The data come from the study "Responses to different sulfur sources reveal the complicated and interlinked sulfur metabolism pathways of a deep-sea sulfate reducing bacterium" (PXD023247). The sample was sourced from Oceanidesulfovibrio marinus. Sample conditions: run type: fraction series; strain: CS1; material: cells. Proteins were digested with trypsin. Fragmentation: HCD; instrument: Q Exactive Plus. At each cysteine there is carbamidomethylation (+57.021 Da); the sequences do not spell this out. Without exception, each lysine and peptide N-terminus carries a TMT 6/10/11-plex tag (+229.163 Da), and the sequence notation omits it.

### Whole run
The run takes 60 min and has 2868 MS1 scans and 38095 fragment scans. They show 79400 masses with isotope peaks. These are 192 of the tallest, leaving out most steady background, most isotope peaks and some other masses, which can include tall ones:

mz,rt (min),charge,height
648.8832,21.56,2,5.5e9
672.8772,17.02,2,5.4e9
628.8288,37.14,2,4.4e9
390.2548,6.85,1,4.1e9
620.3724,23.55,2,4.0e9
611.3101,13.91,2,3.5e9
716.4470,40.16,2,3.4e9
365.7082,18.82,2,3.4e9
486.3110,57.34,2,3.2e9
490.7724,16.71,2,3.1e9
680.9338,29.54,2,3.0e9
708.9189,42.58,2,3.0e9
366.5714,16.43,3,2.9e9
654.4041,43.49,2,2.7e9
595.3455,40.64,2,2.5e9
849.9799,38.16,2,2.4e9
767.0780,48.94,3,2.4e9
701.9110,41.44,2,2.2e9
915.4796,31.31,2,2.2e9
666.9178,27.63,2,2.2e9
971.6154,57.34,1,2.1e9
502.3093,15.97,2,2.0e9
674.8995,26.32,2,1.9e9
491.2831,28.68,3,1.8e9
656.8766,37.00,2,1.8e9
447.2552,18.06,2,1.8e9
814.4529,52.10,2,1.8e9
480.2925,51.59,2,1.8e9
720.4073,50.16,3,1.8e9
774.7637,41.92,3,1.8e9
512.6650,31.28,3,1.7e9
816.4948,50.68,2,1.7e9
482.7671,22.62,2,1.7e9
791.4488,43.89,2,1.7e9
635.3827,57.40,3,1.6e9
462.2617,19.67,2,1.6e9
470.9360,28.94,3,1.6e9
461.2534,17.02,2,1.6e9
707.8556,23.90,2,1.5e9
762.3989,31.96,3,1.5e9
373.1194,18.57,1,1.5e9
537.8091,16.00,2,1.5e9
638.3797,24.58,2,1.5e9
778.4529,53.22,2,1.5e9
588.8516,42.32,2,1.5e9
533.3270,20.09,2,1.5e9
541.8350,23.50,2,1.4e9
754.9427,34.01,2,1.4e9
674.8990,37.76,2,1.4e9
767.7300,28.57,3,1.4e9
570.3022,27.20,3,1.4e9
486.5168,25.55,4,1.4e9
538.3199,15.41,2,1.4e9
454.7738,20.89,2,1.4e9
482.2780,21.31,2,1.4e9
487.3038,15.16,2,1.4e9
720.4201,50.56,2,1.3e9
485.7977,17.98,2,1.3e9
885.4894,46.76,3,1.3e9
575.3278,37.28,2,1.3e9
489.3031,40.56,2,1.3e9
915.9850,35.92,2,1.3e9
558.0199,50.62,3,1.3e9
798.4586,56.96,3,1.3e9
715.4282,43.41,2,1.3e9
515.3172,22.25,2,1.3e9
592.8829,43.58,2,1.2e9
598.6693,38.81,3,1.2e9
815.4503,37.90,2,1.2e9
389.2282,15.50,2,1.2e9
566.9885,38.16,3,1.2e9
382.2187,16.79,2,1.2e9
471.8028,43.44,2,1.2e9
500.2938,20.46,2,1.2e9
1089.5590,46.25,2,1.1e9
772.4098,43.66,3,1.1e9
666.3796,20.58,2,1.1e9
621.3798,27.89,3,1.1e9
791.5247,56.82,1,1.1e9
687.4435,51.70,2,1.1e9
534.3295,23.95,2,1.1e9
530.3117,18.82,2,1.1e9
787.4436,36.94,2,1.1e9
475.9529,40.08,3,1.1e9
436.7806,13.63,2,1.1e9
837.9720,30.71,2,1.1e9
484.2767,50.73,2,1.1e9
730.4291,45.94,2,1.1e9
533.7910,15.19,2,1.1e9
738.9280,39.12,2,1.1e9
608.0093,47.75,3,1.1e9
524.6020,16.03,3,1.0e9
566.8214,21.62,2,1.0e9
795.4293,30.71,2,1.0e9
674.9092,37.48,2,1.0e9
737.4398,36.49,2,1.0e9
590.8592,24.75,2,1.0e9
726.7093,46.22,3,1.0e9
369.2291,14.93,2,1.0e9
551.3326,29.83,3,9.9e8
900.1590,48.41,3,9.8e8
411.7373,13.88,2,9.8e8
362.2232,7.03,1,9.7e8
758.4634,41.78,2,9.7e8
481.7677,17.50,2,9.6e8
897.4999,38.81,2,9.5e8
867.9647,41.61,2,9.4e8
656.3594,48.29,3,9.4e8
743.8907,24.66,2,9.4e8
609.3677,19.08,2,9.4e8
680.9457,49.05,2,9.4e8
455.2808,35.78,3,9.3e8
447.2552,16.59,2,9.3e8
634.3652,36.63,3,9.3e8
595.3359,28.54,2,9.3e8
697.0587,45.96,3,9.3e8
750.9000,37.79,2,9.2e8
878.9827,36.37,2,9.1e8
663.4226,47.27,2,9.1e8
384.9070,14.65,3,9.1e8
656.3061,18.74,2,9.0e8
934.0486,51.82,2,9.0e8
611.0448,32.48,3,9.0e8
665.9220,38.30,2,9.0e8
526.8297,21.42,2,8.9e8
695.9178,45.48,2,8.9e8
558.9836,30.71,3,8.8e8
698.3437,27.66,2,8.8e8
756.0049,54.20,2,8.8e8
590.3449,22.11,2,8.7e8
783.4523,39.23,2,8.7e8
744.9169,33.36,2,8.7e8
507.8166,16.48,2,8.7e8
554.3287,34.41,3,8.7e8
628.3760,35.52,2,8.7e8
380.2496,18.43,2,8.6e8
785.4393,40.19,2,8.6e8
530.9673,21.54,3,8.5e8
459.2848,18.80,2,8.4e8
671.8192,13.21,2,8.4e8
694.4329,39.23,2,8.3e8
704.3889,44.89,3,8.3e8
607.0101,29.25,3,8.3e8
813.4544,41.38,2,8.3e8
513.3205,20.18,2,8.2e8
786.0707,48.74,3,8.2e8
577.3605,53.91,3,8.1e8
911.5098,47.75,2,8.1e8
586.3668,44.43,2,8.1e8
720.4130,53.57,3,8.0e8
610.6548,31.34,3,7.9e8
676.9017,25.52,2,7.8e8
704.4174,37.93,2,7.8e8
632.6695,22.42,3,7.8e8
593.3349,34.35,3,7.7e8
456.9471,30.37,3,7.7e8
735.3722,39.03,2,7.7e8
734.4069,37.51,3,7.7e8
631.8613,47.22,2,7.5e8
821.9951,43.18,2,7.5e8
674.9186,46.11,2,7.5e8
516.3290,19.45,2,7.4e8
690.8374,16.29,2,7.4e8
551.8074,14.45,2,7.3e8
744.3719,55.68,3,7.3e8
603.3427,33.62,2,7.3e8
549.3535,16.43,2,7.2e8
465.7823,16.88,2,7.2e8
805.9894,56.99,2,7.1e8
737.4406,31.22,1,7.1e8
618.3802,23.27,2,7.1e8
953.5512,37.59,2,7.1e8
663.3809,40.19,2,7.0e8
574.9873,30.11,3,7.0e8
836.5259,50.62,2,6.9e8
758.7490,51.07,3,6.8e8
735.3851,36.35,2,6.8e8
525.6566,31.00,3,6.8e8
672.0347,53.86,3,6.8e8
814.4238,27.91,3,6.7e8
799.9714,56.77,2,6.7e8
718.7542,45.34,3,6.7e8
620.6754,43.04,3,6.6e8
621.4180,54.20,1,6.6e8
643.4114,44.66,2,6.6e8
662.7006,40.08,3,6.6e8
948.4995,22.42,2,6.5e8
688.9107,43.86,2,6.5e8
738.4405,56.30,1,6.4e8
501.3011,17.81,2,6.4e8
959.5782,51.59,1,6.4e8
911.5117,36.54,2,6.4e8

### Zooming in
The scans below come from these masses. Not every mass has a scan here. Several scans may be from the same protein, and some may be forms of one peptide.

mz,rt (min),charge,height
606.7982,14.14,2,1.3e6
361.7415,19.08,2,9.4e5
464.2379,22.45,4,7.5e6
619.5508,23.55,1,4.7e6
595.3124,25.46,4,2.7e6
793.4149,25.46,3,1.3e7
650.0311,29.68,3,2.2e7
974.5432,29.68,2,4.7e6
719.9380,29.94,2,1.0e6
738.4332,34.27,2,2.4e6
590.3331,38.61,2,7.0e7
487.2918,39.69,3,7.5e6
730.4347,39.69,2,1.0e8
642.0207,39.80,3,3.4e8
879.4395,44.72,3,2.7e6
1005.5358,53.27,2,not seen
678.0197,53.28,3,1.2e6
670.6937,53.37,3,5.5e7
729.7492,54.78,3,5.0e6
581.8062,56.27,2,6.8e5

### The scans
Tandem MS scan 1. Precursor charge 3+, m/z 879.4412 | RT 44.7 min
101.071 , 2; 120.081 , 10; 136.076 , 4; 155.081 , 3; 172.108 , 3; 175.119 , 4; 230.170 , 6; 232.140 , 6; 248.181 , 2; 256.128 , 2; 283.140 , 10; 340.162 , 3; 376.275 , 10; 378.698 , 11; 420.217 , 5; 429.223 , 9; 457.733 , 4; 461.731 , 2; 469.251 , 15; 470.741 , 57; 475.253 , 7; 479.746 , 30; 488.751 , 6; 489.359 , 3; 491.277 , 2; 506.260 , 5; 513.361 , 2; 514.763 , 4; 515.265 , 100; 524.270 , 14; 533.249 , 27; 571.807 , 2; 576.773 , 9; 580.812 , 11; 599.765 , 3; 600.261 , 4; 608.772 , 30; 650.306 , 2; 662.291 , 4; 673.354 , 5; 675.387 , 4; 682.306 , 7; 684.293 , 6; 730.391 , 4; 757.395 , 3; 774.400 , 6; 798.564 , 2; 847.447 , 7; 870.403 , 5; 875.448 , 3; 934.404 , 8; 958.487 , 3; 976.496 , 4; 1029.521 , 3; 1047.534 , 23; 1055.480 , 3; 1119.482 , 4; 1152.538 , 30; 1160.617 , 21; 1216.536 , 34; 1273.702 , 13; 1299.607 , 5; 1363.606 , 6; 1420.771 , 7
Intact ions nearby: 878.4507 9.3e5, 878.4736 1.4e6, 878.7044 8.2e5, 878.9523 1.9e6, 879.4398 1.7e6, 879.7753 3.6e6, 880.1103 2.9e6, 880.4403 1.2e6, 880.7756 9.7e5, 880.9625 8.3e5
Candidate peptides:
1) MNPTTTTALLFPGQGSQEPGM(ox)GR (confidence 99%)
Source protein: Malonyl CoA-acyl carrier protein transacylase (E8L03_00730, A0ABX6NAB1)
Peak labels: {"imm(Q)": 101.071, "imm(F)": 120.081, "y1": 175.119, "tag ion": 230.170, "y2": 232.140, "int(PGQ)": 283.140, "int(PGQG)": 340.162, "y5-CH4SO": 469.251, "b2": 475.253, "y5": 533.249, "y12-CH4SO++": 576.773, "y12-H2O++": 599.765, "y12-NH3++": 600.261, "y12++": 608.772, "y13-CH4SO++": 650.306, "y6": 662.291, "b4": 673.354, "y13++": 682.306, "b5": 774.400, "y9-CH4SO": 870.403, "b6": 875.448, "y9": 934.404, "b7-H2O": 958.487, "b7": 976.496, "b8-H2O": 1029.521, "b8": 1047.534, "y11-CH4SO": 1055.480, "y11": 1119.482, "y12-CH4SO": 1152.538, "b9": 1160.617, "y12": 1216.536, "b10": 1273.702, "y13-CH4SO": 1299.607, "y13": 1363.606, "b11": 1420.771}

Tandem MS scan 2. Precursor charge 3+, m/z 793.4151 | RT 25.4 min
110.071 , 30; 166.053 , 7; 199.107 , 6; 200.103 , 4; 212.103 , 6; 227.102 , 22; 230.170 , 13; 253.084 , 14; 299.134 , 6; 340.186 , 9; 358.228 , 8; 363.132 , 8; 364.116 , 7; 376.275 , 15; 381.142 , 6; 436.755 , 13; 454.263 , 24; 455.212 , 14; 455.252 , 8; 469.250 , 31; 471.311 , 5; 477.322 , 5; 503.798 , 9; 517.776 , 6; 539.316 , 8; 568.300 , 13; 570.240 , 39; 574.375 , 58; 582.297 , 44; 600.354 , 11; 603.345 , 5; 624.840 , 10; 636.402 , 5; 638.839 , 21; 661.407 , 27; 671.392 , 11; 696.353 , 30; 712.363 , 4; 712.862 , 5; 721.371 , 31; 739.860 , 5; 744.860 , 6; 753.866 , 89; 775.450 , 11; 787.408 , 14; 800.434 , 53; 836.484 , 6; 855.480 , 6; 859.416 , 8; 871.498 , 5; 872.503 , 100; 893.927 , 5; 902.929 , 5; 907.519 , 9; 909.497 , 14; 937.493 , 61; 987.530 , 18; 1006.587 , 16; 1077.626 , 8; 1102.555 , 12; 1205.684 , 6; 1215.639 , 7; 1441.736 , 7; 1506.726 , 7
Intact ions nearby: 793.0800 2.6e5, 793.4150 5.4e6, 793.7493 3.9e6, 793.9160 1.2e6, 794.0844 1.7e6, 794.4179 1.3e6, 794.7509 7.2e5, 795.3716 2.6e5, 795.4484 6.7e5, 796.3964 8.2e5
Candidate peptides:
1) QLEAEHPELDDPNSPTK (confidence 99%)
Source protein: DNA ligase (ligA, A0ABX6ND56)
Peak labels: {"imm(H)": 110.071, "int(PT)": 199.107, "int(PN)": 212.103, "int(PE)": 227.102, "tag ion": 230.170, "int(PNS)": 299.134, "int(PEL)": 340.186, "b1": 358.228, "y1": 376.275, "y6++": 436.755, "int(PELD)": 455.212, "b6++": 469.250, "b2": 471.311, "y2": 477.322, "b7++": 517.776, "int(PELDD)": 570.240, "y3": 574.375, "b8++": 582.297, "b3": 600.354, "b9++": 638.839, "y4": 661.407, "b4": 671.392, "b10++": 696.353, "y11-H2O++": 712.363, "y11-NH3++": 712.862, "y11++": 721.371, "b11-H2O++": 744.860, "b11++": 753.866, "y5": 775.450, "p-H2O+++": 787.408, "b5": 800.434, "y6-NH3": 855.480, "b13++": 859.416, "y6": 872.503, "b14-H2O++": 893.927, "b14++": 902.929, "a6": 909.497, "b6": 937.493, "y7": 987.530, "y8": 1102.555, "y9": 1215.639, "y11": 1441.736, "b11": 1506.726}

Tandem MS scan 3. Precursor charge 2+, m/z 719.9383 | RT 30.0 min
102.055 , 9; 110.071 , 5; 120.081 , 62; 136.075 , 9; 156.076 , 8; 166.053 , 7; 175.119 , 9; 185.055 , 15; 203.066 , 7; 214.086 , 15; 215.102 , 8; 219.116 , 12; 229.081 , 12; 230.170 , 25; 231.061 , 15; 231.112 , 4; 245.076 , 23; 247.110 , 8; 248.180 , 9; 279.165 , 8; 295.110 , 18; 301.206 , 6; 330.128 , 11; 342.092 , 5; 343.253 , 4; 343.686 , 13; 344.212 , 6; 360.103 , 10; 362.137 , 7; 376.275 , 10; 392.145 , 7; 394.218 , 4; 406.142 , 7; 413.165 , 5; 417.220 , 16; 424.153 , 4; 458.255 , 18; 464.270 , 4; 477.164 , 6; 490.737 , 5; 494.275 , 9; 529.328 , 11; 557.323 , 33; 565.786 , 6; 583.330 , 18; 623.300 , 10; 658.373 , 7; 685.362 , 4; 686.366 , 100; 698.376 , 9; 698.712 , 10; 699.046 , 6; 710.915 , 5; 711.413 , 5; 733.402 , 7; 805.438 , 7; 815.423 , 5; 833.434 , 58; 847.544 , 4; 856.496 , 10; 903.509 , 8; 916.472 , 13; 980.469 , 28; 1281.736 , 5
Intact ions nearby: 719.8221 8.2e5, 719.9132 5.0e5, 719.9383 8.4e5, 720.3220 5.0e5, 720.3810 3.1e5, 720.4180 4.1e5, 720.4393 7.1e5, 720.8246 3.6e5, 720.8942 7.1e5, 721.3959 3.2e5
Candidate peptides:
1) AYQGVTTLK (confidence 30%)
Source protein: DNA ligase (ligA, A0ABX6ND56), if the peptide is right
Peak labels: {"imm(Y)": 136.075, "tag ion": 230.170, "b1": 301.206, "y1": 376.275, "b2": 464.270, "p-NH3++": 711.413, "y6": 847.544}

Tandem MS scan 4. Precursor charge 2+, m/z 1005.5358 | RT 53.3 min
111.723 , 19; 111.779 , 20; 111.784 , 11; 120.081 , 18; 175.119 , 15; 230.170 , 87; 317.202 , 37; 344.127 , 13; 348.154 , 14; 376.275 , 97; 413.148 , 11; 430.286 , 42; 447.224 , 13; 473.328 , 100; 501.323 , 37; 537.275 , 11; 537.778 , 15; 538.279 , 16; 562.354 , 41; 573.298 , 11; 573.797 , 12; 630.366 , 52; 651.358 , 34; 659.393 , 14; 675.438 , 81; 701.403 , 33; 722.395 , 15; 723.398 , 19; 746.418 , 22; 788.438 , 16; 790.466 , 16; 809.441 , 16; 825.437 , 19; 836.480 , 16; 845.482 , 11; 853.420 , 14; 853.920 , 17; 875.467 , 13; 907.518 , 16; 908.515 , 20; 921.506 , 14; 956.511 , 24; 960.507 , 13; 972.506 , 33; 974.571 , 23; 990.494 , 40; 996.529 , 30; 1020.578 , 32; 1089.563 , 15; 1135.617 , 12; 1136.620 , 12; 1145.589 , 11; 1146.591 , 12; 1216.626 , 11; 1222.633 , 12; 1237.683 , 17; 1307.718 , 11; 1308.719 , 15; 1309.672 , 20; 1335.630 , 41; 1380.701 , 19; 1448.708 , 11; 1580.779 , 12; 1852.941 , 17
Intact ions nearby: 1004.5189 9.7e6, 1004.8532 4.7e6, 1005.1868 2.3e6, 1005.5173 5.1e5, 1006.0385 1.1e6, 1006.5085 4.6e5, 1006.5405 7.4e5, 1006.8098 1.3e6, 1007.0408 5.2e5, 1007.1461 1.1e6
Candidate peptides:
1) SLAEASSDVMDLWK (confidence 99%)
Source protein: Malonyl CoA-acyl carrier protein transacylase (E8L03_00730, A0ABX6NAB1)
Peak labels: {"tag ion": 230.170, "b1": 317.202, "y1": 376.275, "b2": 430.286, "a3": 473.328, "b3": 501.323, "y2": 562.354, "b4": 630.366, "y3": 675.438, "b5": 701.403, "b6": 788.438, "y4": 790.466, "b7": 875.467, "y5": 921.506, "b8": 990.494, "p-H2O++": 996.529, "y6": 1020.578, "b9": 1089.563, "y8": 1222.633, "y9": 1309.672, "b11": 1335.630, "y10": 1380.701, "b12": 1448.708, "y12": 1580.779}

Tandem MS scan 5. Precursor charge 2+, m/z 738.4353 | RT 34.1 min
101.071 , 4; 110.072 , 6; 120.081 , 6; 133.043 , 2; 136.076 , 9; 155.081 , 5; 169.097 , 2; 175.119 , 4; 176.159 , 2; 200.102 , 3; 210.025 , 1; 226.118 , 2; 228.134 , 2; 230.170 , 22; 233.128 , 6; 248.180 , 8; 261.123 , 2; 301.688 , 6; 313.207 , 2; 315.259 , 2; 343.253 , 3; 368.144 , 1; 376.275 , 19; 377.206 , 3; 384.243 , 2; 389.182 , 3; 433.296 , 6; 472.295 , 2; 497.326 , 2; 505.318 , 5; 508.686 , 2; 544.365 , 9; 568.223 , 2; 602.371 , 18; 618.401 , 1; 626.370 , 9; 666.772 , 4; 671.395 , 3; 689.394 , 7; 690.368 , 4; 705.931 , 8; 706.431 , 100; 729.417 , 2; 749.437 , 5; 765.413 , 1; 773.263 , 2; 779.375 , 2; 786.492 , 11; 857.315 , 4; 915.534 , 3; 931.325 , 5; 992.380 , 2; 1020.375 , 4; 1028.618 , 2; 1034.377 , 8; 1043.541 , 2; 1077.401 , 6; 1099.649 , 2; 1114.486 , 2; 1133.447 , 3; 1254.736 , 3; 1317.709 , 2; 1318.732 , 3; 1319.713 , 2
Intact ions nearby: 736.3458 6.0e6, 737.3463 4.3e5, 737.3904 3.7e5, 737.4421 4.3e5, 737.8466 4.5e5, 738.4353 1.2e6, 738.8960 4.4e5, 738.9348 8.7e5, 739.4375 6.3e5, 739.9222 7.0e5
Candidate peptides:
1) M(ox)ALEPALEK (confidence 90%)
Source protein: Malonyl CoA-acyl carrier protein transacylase (E8L03_00730, A0ABX6NAB1)
Peak labels: {"tag ion": 230.170, "y1": 376.275, "b1": 377.206, "b2-CH4SO": 384.243, "b3-CH4SO": 497.326, "y2": 505.318, "y3": 618.401, "b4-CH4SO": 626.370, "b4": 690.368, "p-CH4SO++": 706.431, "y5": 786.492, "y6": 915.534, "y7": 1028.618, "y8": 1099.649}

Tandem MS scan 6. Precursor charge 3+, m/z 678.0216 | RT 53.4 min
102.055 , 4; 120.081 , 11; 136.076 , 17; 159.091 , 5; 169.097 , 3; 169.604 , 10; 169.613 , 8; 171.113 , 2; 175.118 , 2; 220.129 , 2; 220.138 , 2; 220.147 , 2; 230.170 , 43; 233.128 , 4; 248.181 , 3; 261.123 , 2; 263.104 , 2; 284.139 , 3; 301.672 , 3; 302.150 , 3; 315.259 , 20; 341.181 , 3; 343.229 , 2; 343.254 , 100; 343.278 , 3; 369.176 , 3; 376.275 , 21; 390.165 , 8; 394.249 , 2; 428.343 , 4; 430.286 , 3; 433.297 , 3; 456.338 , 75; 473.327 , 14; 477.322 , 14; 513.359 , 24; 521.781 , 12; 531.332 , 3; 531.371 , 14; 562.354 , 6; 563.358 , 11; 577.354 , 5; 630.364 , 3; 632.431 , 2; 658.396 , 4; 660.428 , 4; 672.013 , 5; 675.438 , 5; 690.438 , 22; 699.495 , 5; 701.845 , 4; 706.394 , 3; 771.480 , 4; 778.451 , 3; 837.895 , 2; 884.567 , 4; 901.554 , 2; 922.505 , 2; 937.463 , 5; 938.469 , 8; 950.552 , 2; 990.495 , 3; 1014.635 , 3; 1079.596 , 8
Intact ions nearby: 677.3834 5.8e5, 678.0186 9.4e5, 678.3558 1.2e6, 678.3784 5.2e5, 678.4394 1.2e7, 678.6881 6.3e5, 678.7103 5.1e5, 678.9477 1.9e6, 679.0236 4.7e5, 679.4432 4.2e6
Candidate peptides:
1) SLAEASSDVMDLWK + a sodium ion in place of a proton (+21.982 Da) (site open) (confidence 40%)
Source protein: Malonyl CoA-acyl carrier protein transacylase (E8L03_00730, A0ABX6NAB1), if the peptide is right
Peak labels: {"imm(E)": 102.055, "imm(W)": 159.091, "tag ion": 230.170, "y1": 376.275, "b2": 430.286, "a3": 473.327, "y6++": 521.781, "y2": 562.354, "b4": 630.364, "p-H2O+++": 672.013, "y3": 675.438, "y10++": 701.845, "b8": 990.495}

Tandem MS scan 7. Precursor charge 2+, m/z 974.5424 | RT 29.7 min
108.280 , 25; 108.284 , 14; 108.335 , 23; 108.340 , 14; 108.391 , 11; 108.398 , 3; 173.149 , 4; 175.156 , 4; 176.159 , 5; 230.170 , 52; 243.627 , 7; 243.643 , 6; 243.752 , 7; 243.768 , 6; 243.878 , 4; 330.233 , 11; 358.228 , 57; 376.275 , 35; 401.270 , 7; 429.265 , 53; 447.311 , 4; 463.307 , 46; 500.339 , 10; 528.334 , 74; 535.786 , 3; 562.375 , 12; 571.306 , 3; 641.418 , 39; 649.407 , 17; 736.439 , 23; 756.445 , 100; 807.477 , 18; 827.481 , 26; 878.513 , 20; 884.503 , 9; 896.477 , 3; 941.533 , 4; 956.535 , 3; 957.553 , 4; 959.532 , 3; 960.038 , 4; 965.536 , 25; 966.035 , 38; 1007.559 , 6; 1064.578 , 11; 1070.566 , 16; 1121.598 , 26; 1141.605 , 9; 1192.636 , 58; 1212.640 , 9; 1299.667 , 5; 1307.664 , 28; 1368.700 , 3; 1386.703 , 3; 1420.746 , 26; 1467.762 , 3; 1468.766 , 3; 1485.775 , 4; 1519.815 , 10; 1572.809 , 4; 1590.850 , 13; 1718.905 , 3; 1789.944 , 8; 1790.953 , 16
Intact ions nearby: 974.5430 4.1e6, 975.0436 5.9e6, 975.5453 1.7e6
Candidate peptides:
1) QAVLDAGGEAASSVSK (confidence 99%)
Source protein: DNA ligase (ligA, A0ABX6ND56)
Peak labels: {"tag ion": 230.170, "a1": 330.233, "b1": 358.228, "y1": 376.275, "a2": 401.270, "b2": 429.265, "y2": 463.307, "a3": 500.339, "b3": 528.334, "y3": 562.375, "b4": 641.418, "y4": 649.407, "y5": 736.439, "b5": 756.445, "y6": 807.477, "b6": 827.481, "y7": 878.513, "b7": 884.503, "b8": 941.533, "p-H2O++": 965.536, "p-NH3++": 966.035, "y8": 1007.559, "y9": 1064.578, "b9": 1070.566, "y10": 1121.598, "b10": 1141.605, "y11": 1192.636, "b11": 1212.640, "b12": 1299.667, "y12": 1307.664, "b13-H2O": 1368.700, "b13": 1386.703, "y13": 1420.746, "b14-H2O": 1467.762, "b14-H2O 13C": 1468.766, "b14": 1485.775, "y14": 1519.815, "b15": 1572.809, "y15": 1590.850}

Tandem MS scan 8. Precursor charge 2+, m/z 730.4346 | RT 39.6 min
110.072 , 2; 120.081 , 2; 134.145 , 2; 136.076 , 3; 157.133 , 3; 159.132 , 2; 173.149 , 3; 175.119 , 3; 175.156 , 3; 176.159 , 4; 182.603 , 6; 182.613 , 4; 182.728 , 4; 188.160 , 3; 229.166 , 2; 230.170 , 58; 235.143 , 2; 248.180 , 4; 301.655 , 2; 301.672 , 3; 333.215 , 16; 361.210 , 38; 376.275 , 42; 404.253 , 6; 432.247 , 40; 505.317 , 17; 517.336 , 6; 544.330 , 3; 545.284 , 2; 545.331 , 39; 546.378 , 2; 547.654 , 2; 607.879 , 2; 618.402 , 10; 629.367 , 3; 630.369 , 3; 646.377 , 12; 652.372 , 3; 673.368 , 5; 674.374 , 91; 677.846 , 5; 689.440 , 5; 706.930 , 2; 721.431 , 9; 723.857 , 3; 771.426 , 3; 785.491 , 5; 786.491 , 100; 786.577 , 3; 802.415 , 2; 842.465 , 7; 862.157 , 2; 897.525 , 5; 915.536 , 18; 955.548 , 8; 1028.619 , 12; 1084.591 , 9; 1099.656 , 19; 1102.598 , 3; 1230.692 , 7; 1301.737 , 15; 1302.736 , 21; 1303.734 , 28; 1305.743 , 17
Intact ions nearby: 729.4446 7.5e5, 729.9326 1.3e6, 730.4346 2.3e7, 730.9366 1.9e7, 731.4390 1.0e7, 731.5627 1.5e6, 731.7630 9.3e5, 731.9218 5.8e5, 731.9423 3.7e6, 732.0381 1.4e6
Relative to scan 5, the neutral mass is about 16.00 Da lighter. The peaks in common include that scan's y1, y2, y3, y5, y6, y7 and y8. Shifted by that mass: that scan's b1 to 361.210, b4 to 674.374.
Candidate peptides:
1) MALEPALEK (confidence 99%)
Source protein: Malonyl CoA-acyl carrier protein transacylase (E8L03_00730, A0ABX6NAB1)
Peak labels: {"tag ion": 230.170, "a1": 333.215, "b1": 361.210, "y1": 376.275, "a2": 404.253, "b2": 432.247, "y2": 505.317, "a3": 517.336, "b3": 545.331, "y3": 618.402, "a4": 646.377, "b4": 674.374, "y4": 689.440, "p-H2O++": 721.431, "b5": 771.426, "y5": 786.491, "b6": 842.465, "y6-H2O": 897.525, "y6": 915.536, "b7": 955.548, "y7": 1028.619, "b8": 1084.591, "y8": 1099.656}

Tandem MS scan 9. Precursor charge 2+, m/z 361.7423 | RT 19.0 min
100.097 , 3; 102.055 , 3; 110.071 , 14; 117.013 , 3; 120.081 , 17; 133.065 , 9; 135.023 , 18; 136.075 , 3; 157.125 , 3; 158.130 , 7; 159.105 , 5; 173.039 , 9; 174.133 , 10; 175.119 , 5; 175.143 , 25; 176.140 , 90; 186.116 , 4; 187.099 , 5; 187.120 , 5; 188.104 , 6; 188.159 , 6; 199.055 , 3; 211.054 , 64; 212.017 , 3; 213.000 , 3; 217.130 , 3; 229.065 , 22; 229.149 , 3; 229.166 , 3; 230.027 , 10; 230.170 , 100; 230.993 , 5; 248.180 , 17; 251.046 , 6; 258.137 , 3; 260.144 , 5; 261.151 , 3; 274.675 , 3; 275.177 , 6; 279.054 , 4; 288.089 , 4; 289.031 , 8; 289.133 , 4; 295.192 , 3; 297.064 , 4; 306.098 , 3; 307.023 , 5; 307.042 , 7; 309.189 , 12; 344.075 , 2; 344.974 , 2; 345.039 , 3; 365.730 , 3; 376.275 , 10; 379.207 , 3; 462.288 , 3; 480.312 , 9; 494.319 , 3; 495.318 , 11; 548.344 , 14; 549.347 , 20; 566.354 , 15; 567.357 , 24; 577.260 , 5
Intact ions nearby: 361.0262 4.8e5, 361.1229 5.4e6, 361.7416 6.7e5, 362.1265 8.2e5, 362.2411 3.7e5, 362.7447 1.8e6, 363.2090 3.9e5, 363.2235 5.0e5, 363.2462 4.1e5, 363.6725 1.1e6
Candidate peptides: not identified

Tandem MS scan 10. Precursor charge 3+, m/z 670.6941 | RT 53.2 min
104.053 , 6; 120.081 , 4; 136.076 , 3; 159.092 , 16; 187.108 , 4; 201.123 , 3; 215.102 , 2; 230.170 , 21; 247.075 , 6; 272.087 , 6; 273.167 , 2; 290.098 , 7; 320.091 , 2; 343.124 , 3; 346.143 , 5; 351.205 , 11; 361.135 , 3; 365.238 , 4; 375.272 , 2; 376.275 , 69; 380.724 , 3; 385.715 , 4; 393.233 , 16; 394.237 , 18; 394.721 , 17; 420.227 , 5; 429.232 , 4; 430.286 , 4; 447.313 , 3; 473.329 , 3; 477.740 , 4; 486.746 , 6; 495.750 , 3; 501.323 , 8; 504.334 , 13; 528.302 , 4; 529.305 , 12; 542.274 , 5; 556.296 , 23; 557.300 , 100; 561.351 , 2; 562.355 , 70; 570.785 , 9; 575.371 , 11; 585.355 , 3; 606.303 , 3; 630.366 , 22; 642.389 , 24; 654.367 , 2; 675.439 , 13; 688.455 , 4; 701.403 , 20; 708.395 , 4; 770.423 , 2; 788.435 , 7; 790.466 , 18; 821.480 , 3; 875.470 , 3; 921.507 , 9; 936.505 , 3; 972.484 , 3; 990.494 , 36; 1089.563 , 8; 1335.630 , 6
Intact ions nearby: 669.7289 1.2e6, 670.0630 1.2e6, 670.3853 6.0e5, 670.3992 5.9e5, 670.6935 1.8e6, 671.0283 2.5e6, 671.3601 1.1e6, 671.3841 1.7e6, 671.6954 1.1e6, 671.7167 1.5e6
The same neutral mass as scan 4, at another charge and at about the same time. Recurring here: scan 4's b8, b9, b11, y1, y2, y3, y4 and y5.
Candidate peptides:
1) SLAEASSDVMDLWK (confidence 99%)
Source protein: Malonyl CoA-acyl carrier protein transacylase (E8L03_00730, A0ABX6NAB1)
Peak labels: {"imm(M)": 104.053, "imm(W)": 159.092, "int(DV-CO)": 187.108, "int(DV)": 215.102, "tag ion": 230.170, "int(MD)": 247.075, "int(SSD-H2O)": 272.087, "y2-NH3++": 273.167, "int(SSD)": 290.098, "int(DVM)": 346.143, "int(ASSD)": 361.135, "y1": 376.275, "b2": 430.286, "a3": 473.329, "b3": 501.323, "y2": 562.355, "b4": 630.366, "y3": 675.439, "b5": 701.403, "b6-H2O": 770.423, "b6": 788.435, "y4": 790.466, "b7": 875.470, "y5": 921.507, "b8-H2O": 972.484, "b8": 990.494, "b9": 1089.563, "b11": 1335.630}
Likely also present: MIYALDM(ox)GALIAGAK (3+, m/z 671.38): y2 447.313, y3 504.334, y4 575.371, y5 688.455, b4 708.395, b5 821.480, b6 936.505

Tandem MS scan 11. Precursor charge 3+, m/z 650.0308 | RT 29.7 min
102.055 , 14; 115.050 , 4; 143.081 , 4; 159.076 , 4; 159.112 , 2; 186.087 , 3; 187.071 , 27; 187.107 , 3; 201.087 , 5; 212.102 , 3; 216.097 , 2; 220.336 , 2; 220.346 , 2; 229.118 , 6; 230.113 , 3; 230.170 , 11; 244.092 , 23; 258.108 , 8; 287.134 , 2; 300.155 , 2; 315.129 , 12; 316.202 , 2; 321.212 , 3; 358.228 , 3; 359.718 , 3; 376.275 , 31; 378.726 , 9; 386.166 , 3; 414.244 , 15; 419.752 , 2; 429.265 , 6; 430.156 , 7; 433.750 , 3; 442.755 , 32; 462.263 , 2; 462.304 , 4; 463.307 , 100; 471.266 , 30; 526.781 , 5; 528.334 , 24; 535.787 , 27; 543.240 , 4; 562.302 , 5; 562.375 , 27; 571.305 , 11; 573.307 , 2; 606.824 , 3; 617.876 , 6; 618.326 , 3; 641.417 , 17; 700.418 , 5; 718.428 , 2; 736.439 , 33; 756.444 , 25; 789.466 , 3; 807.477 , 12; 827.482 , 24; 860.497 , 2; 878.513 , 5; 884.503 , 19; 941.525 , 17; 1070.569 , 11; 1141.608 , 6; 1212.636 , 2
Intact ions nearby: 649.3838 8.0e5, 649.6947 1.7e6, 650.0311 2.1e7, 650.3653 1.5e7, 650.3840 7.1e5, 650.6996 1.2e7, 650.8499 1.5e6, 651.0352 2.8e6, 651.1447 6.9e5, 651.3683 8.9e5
Same neutral mass as scan 7, at another charge and at about the same time. Shared peaks include scan 7's b10, b11, y1, y2, y3, y5, y6 and y7.
Candidate peptides:
1) QAVLDAGGEAASSVSK (confidence 99%)
Source protein: DNA ligase (ligA, A0ABX6ND56)
Peak labels: {"imm(E)": 102.055, "int(GG)": 115.050, "int(AA)": 143.081, "int(AS)": 159.076, "int(SV-CO)": 159.112, "int(AGG)": 186.087, "int(DA)": 187.071, "int(SV)": 187.107, "int(EA)": 201.087, "int(AAS-H2O)": 212.102, "int(LD)": 229.118, "int(AAS)": 230.113, "tag ion": 230.170, "int(DAG)": 244.092, "int(GEA)": 258.108, "int(LDA)": 300.155, "int(AGGE)": 315.129, "y4-H2O++": 316.202, "b1": 358.228, "y5-H2O++": 359.718, "y1": 376.275, "b2": 429.265, "y2": 463.307, "b3": 528.334, "y3": 562.375, "b4": 641.417, "y5-H2O": 718.428, "y5": 736.439, "b5": 756.444, "y6-H2O": 789.466, "y6": 807.477, "b6": 827.482, "y7-H2O": 860.497, "y7": 878.513, "b7": 884.503, "b8": 941.525, "b9": 1070.569, "b10": 1141.608, "b11": 1212.636}

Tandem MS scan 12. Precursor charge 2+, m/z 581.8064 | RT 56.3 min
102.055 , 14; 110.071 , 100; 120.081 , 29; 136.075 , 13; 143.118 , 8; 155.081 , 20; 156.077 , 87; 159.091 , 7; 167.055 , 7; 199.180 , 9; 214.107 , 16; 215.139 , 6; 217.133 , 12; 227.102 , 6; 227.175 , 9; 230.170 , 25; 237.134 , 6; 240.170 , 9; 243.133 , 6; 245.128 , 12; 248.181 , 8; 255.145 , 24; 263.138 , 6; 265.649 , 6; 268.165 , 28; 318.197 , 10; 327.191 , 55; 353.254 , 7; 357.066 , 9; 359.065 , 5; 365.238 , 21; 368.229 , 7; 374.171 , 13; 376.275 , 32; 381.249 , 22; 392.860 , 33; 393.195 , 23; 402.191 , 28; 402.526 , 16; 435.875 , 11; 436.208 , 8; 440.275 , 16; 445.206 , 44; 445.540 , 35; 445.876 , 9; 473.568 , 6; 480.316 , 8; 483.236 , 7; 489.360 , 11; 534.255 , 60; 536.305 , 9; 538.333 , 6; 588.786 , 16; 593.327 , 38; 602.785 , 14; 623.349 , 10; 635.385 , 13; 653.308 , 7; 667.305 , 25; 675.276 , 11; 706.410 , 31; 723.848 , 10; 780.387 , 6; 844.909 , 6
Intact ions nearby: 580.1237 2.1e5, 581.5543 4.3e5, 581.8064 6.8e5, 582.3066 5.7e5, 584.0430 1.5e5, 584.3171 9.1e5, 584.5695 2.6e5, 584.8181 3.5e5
Candidate peptides: unidentified

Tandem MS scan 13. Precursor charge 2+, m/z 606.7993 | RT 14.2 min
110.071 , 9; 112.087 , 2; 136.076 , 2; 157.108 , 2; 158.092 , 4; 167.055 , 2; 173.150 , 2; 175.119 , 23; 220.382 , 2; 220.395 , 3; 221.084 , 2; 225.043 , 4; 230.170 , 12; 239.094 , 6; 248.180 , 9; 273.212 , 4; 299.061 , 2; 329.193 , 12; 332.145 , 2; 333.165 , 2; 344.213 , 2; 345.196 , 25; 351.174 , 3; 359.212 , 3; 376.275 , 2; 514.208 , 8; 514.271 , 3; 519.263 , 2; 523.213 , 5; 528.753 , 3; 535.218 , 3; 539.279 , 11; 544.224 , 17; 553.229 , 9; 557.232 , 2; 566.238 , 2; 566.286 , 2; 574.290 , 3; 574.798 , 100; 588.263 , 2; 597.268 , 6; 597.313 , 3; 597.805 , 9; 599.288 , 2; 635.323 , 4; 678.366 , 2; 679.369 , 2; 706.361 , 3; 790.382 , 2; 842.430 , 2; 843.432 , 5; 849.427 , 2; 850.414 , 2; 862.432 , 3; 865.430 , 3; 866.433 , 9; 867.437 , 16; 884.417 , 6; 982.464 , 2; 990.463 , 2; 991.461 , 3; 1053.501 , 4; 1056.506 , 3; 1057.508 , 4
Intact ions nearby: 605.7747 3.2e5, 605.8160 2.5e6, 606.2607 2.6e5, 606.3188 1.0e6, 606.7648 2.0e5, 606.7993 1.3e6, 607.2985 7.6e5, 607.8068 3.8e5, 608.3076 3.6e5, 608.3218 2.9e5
Candidate peptides:
1) EFEAM(ox)NAR (confidence 90%)
Source protein: DNA ligase (ligA, A0ABX6ND56)
Peak labels: {"imm(R-NH3)": 112.087, "y1-H2O": 157.108, "y1-NH3": 158.092, "y1": 175.119, "tag ion": 230.170, "b1": 359.212, "y5-CH4SO": 514.271, "p-CH4SO++": 574.798, "b3": 635.323, "a4": 678.366, "b4": 706.361, "y7-CH4SO": 790.382}

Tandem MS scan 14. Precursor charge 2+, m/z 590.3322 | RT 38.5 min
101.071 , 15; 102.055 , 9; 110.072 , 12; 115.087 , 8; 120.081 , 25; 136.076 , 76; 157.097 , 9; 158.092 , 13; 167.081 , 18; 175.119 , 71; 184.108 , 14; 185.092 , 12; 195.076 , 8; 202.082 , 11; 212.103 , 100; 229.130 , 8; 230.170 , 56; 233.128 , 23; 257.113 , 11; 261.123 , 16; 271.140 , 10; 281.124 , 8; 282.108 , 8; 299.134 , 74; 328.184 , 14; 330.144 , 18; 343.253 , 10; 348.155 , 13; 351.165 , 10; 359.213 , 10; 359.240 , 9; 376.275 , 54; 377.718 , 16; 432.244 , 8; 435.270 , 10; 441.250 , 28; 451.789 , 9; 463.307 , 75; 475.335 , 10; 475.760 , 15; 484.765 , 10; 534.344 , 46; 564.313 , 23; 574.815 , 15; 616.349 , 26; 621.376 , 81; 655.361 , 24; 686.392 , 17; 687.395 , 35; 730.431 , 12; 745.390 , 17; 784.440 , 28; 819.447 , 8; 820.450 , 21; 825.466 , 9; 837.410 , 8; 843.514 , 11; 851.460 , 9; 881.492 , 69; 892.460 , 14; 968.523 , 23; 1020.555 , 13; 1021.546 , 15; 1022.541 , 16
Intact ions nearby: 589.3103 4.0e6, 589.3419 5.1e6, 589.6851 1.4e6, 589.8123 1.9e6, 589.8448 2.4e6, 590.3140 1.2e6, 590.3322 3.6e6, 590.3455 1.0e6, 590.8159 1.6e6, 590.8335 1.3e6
Candidate peptides:
1) LSADEFLR (confidence 90%)
Source protein: DNA ligase (ligA, A0ABX6ND56)
Peak labels: {"imm(E)": 102.055, "imm(F)": 120.081, "y1-NH3": 158.092, "y1": 175.119, "tag ion": 230.170, "b1": 343.253, "y3": 435.270, "y4": 564.313, "b4": 616.349, "b5": 745.390, "y7": 837.410, "b6": 892.460}

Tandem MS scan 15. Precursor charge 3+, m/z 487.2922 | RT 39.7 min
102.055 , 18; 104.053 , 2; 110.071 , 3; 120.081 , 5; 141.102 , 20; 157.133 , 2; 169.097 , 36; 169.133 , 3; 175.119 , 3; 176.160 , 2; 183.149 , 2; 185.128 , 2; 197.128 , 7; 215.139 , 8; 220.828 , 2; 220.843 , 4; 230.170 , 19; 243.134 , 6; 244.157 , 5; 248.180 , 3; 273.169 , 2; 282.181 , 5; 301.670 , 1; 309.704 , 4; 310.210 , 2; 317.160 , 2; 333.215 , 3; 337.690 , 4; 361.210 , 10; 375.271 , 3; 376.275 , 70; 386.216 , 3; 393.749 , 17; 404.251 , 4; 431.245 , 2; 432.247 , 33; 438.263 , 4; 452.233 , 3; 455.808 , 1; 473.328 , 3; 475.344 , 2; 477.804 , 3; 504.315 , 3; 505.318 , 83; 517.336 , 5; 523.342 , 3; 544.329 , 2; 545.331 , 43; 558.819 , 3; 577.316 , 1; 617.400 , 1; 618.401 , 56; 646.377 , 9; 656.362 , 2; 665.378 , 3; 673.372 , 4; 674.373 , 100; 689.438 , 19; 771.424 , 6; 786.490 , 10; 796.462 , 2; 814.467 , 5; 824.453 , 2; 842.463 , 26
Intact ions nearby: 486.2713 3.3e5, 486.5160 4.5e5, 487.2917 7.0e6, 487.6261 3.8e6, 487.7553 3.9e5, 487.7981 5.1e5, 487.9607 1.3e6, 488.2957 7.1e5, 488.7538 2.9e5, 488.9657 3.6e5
The same neutral mass as scan 8, in a different charge state and at about the same time. Recurring here: scan 8's b4, b5, b6, y1, y2, y3, y4 and y5.
Candidate peptides:
1) MALEPALEK (confidence 99%)
Source protein: Malonyl CoA-acyl carrier protein transacylase (E8L03_00730, A0ABX6NAB1)
Peak labels: {"imm(E)": 102.055, "imm(M)": 104.053, "int(PA-CO)": 141.102, "int(AL-CO)": 157.133, "int(PA)": 169.097, "int(AL)": 185.128, "int(LE-CO)": 215.139, "tag ion": 230.170, "int(LE)": 243.134, "y2-H2O++": 244.157, "int(PAL)": 282.181, "y3++": 309.704, "a1": 333.215, "b1": 361.210, "y1": 376.275, "y5++": 393.749, "a2": 404.251, "b2": 432.247, "y2": 505.318, "a3": 517.336, "b3": 545.331, "y3": 618.401, "a4": 646.377, "b4-H2O": 656.362, "b4": 674.373, "y4": 689.438, "b5": 771.424, "y5": 786.490, "a6": 814.467, "b6-H2O": 824.453, "b6": 842.463}

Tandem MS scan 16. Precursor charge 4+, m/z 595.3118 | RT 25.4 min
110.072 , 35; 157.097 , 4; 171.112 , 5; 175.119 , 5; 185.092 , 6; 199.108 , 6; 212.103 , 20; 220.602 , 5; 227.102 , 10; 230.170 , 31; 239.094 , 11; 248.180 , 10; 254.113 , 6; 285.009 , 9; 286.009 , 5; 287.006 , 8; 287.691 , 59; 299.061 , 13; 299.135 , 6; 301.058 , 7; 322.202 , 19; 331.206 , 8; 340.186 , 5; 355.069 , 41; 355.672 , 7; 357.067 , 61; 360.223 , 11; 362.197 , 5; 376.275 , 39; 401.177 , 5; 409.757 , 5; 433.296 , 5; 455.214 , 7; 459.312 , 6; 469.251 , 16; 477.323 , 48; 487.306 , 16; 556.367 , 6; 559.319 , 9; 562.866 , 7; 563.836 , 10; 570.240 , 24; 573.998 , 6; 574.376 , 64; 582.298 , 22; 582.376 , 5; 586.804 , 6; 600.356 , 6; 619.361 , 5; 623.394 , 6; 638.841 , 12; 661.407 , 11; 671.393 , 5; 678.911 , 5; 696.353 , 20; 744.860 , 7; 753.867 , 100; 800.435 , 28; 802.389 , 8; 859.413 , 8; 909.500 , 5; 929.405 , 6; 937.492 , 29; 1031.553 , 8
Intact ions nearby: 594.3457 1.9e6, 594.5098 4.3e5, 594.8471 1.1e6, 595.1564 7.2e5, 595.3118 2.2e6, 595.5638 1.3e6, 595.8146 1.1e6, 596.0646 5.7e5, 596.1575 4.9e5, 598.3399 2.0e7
The same neutral mass as scan 2, in a different charge state and at about the same time. Shared peaks include that scan's b9++, b10++, b11++, b13++, y1, y2, y3 and y4.
Candidate peptides:
1) QLEAEHPELDDPNSPTK (confidence 99%)
Source protein: DNA ligase (ligA, A0ABX6ND56)
Peak labels: {"imm(H)": 110.072, "int(SP-CO)": 157.097, "int(PT-CO)": 171.112, "int(SP)": 185.092, "int(PT)": 199.108, "int(PN)": 212.103, "int(PE)": 227.102, "tag ion": 230.170, "y3++": 287.691, "int(PNS)": 299.135, "y4-H2O++": 322.202, "y4++": 331.206, "int(PEL)": 340.186, "y1": 376.275, "int(PELD)": 455.214, "y2-H2O": 459.312, "b6++": 469.251, "y2": 477.323, "y3-H2O": 556.367, "int(PELDD)": 570.240, "y3": 574.376, "b8++": 582.298, "b3": 600.356, "b9++": 638.841, "y4": 661.407, "b4": 671.393, "b10++": 696.353, "b11-H2O++": 744.860, "b11++": 753.867, "b5": 800.435, "b12++": 802.389, "b13++": 859.413, "a6": 909.500, "b6": 937.492}

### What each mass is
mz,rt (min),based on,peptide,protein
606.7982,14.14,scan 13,EFEAM(ox)NAR,ligA
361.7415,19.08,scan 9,no label,-
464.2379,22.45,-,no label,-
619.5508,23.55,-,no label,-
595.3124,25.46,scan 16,QLEAEHPELDDPNSPTK,ligA
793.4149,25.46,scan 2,QLEAEHPELDDPNSPTK,ligA
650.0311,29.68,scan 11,QAVLDAGGEAASSVSK,ligA
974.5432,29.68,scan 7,QAVLDAGGEAASSVSK,ligA
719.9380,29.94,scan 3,AYQGVTTLK (only a guess),"ligA, if the peptide is right"
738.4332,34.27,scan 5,M(ox)ALEPALEK,Malonyl CoA-acyl carrier protein transacylase (A0ABX6NAB1)
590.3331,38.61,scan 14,LSADEFLR,ligA
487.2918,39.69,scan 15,MALEPALEK,Malonyl CoA-acyl carrier protein transacylase (A0ABX6NAB1)
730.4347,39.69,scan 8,MALEPALEK,Malonyl CoA-acyl carrier protein transacylase (A0ABX6NAB1)
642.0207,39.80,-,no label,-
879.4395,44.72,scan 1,MNPTTTTALLFPGQGSQEPGM(ox)GR,Malonyl CoA-acyl carrier protein transacylase (A0ABX6NAB1)
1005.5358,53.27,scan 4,SLAEASSDVMDLWK,Malonyl CoA-acyl carrier protein transacylase (A0ABX6NAB1)
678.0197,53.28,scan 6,"SLAEASSDVMDLWK plus a sodium ion in place of a proton (+21.982 Da), site not determined (only a guess)","Malonyl CoA-acyl carrier protein transacylase (A0ABX6NAB1), if the peptide is right"
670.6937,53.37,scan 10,SLAEASSDVMDLWK,Malonyl CoA-acyl carrier protein transacylase (A0ABX6NAB1)
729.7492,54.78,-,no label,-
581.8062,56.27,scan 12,no label,-

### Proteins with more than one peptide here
- Scans 1, 4, 5, 8, 10 and 15: 3 peptides of Malonyl CoA-acyl carrier protein transacylase (E8L03_00730, A0ABX6NAB1). These scans cover residues 1-37 and 78-86 of its 318 residues. Scan 6 may belong here too.
- Scans 2, 7, 11, 13, 14 and 16: 4 peptides of DNA ligase (ligA, A0ABX6ND56). These scans cover residues 50-66, 191-198, 643-658 and 685-692 of its 696 residues. Scan 3 may belong here too.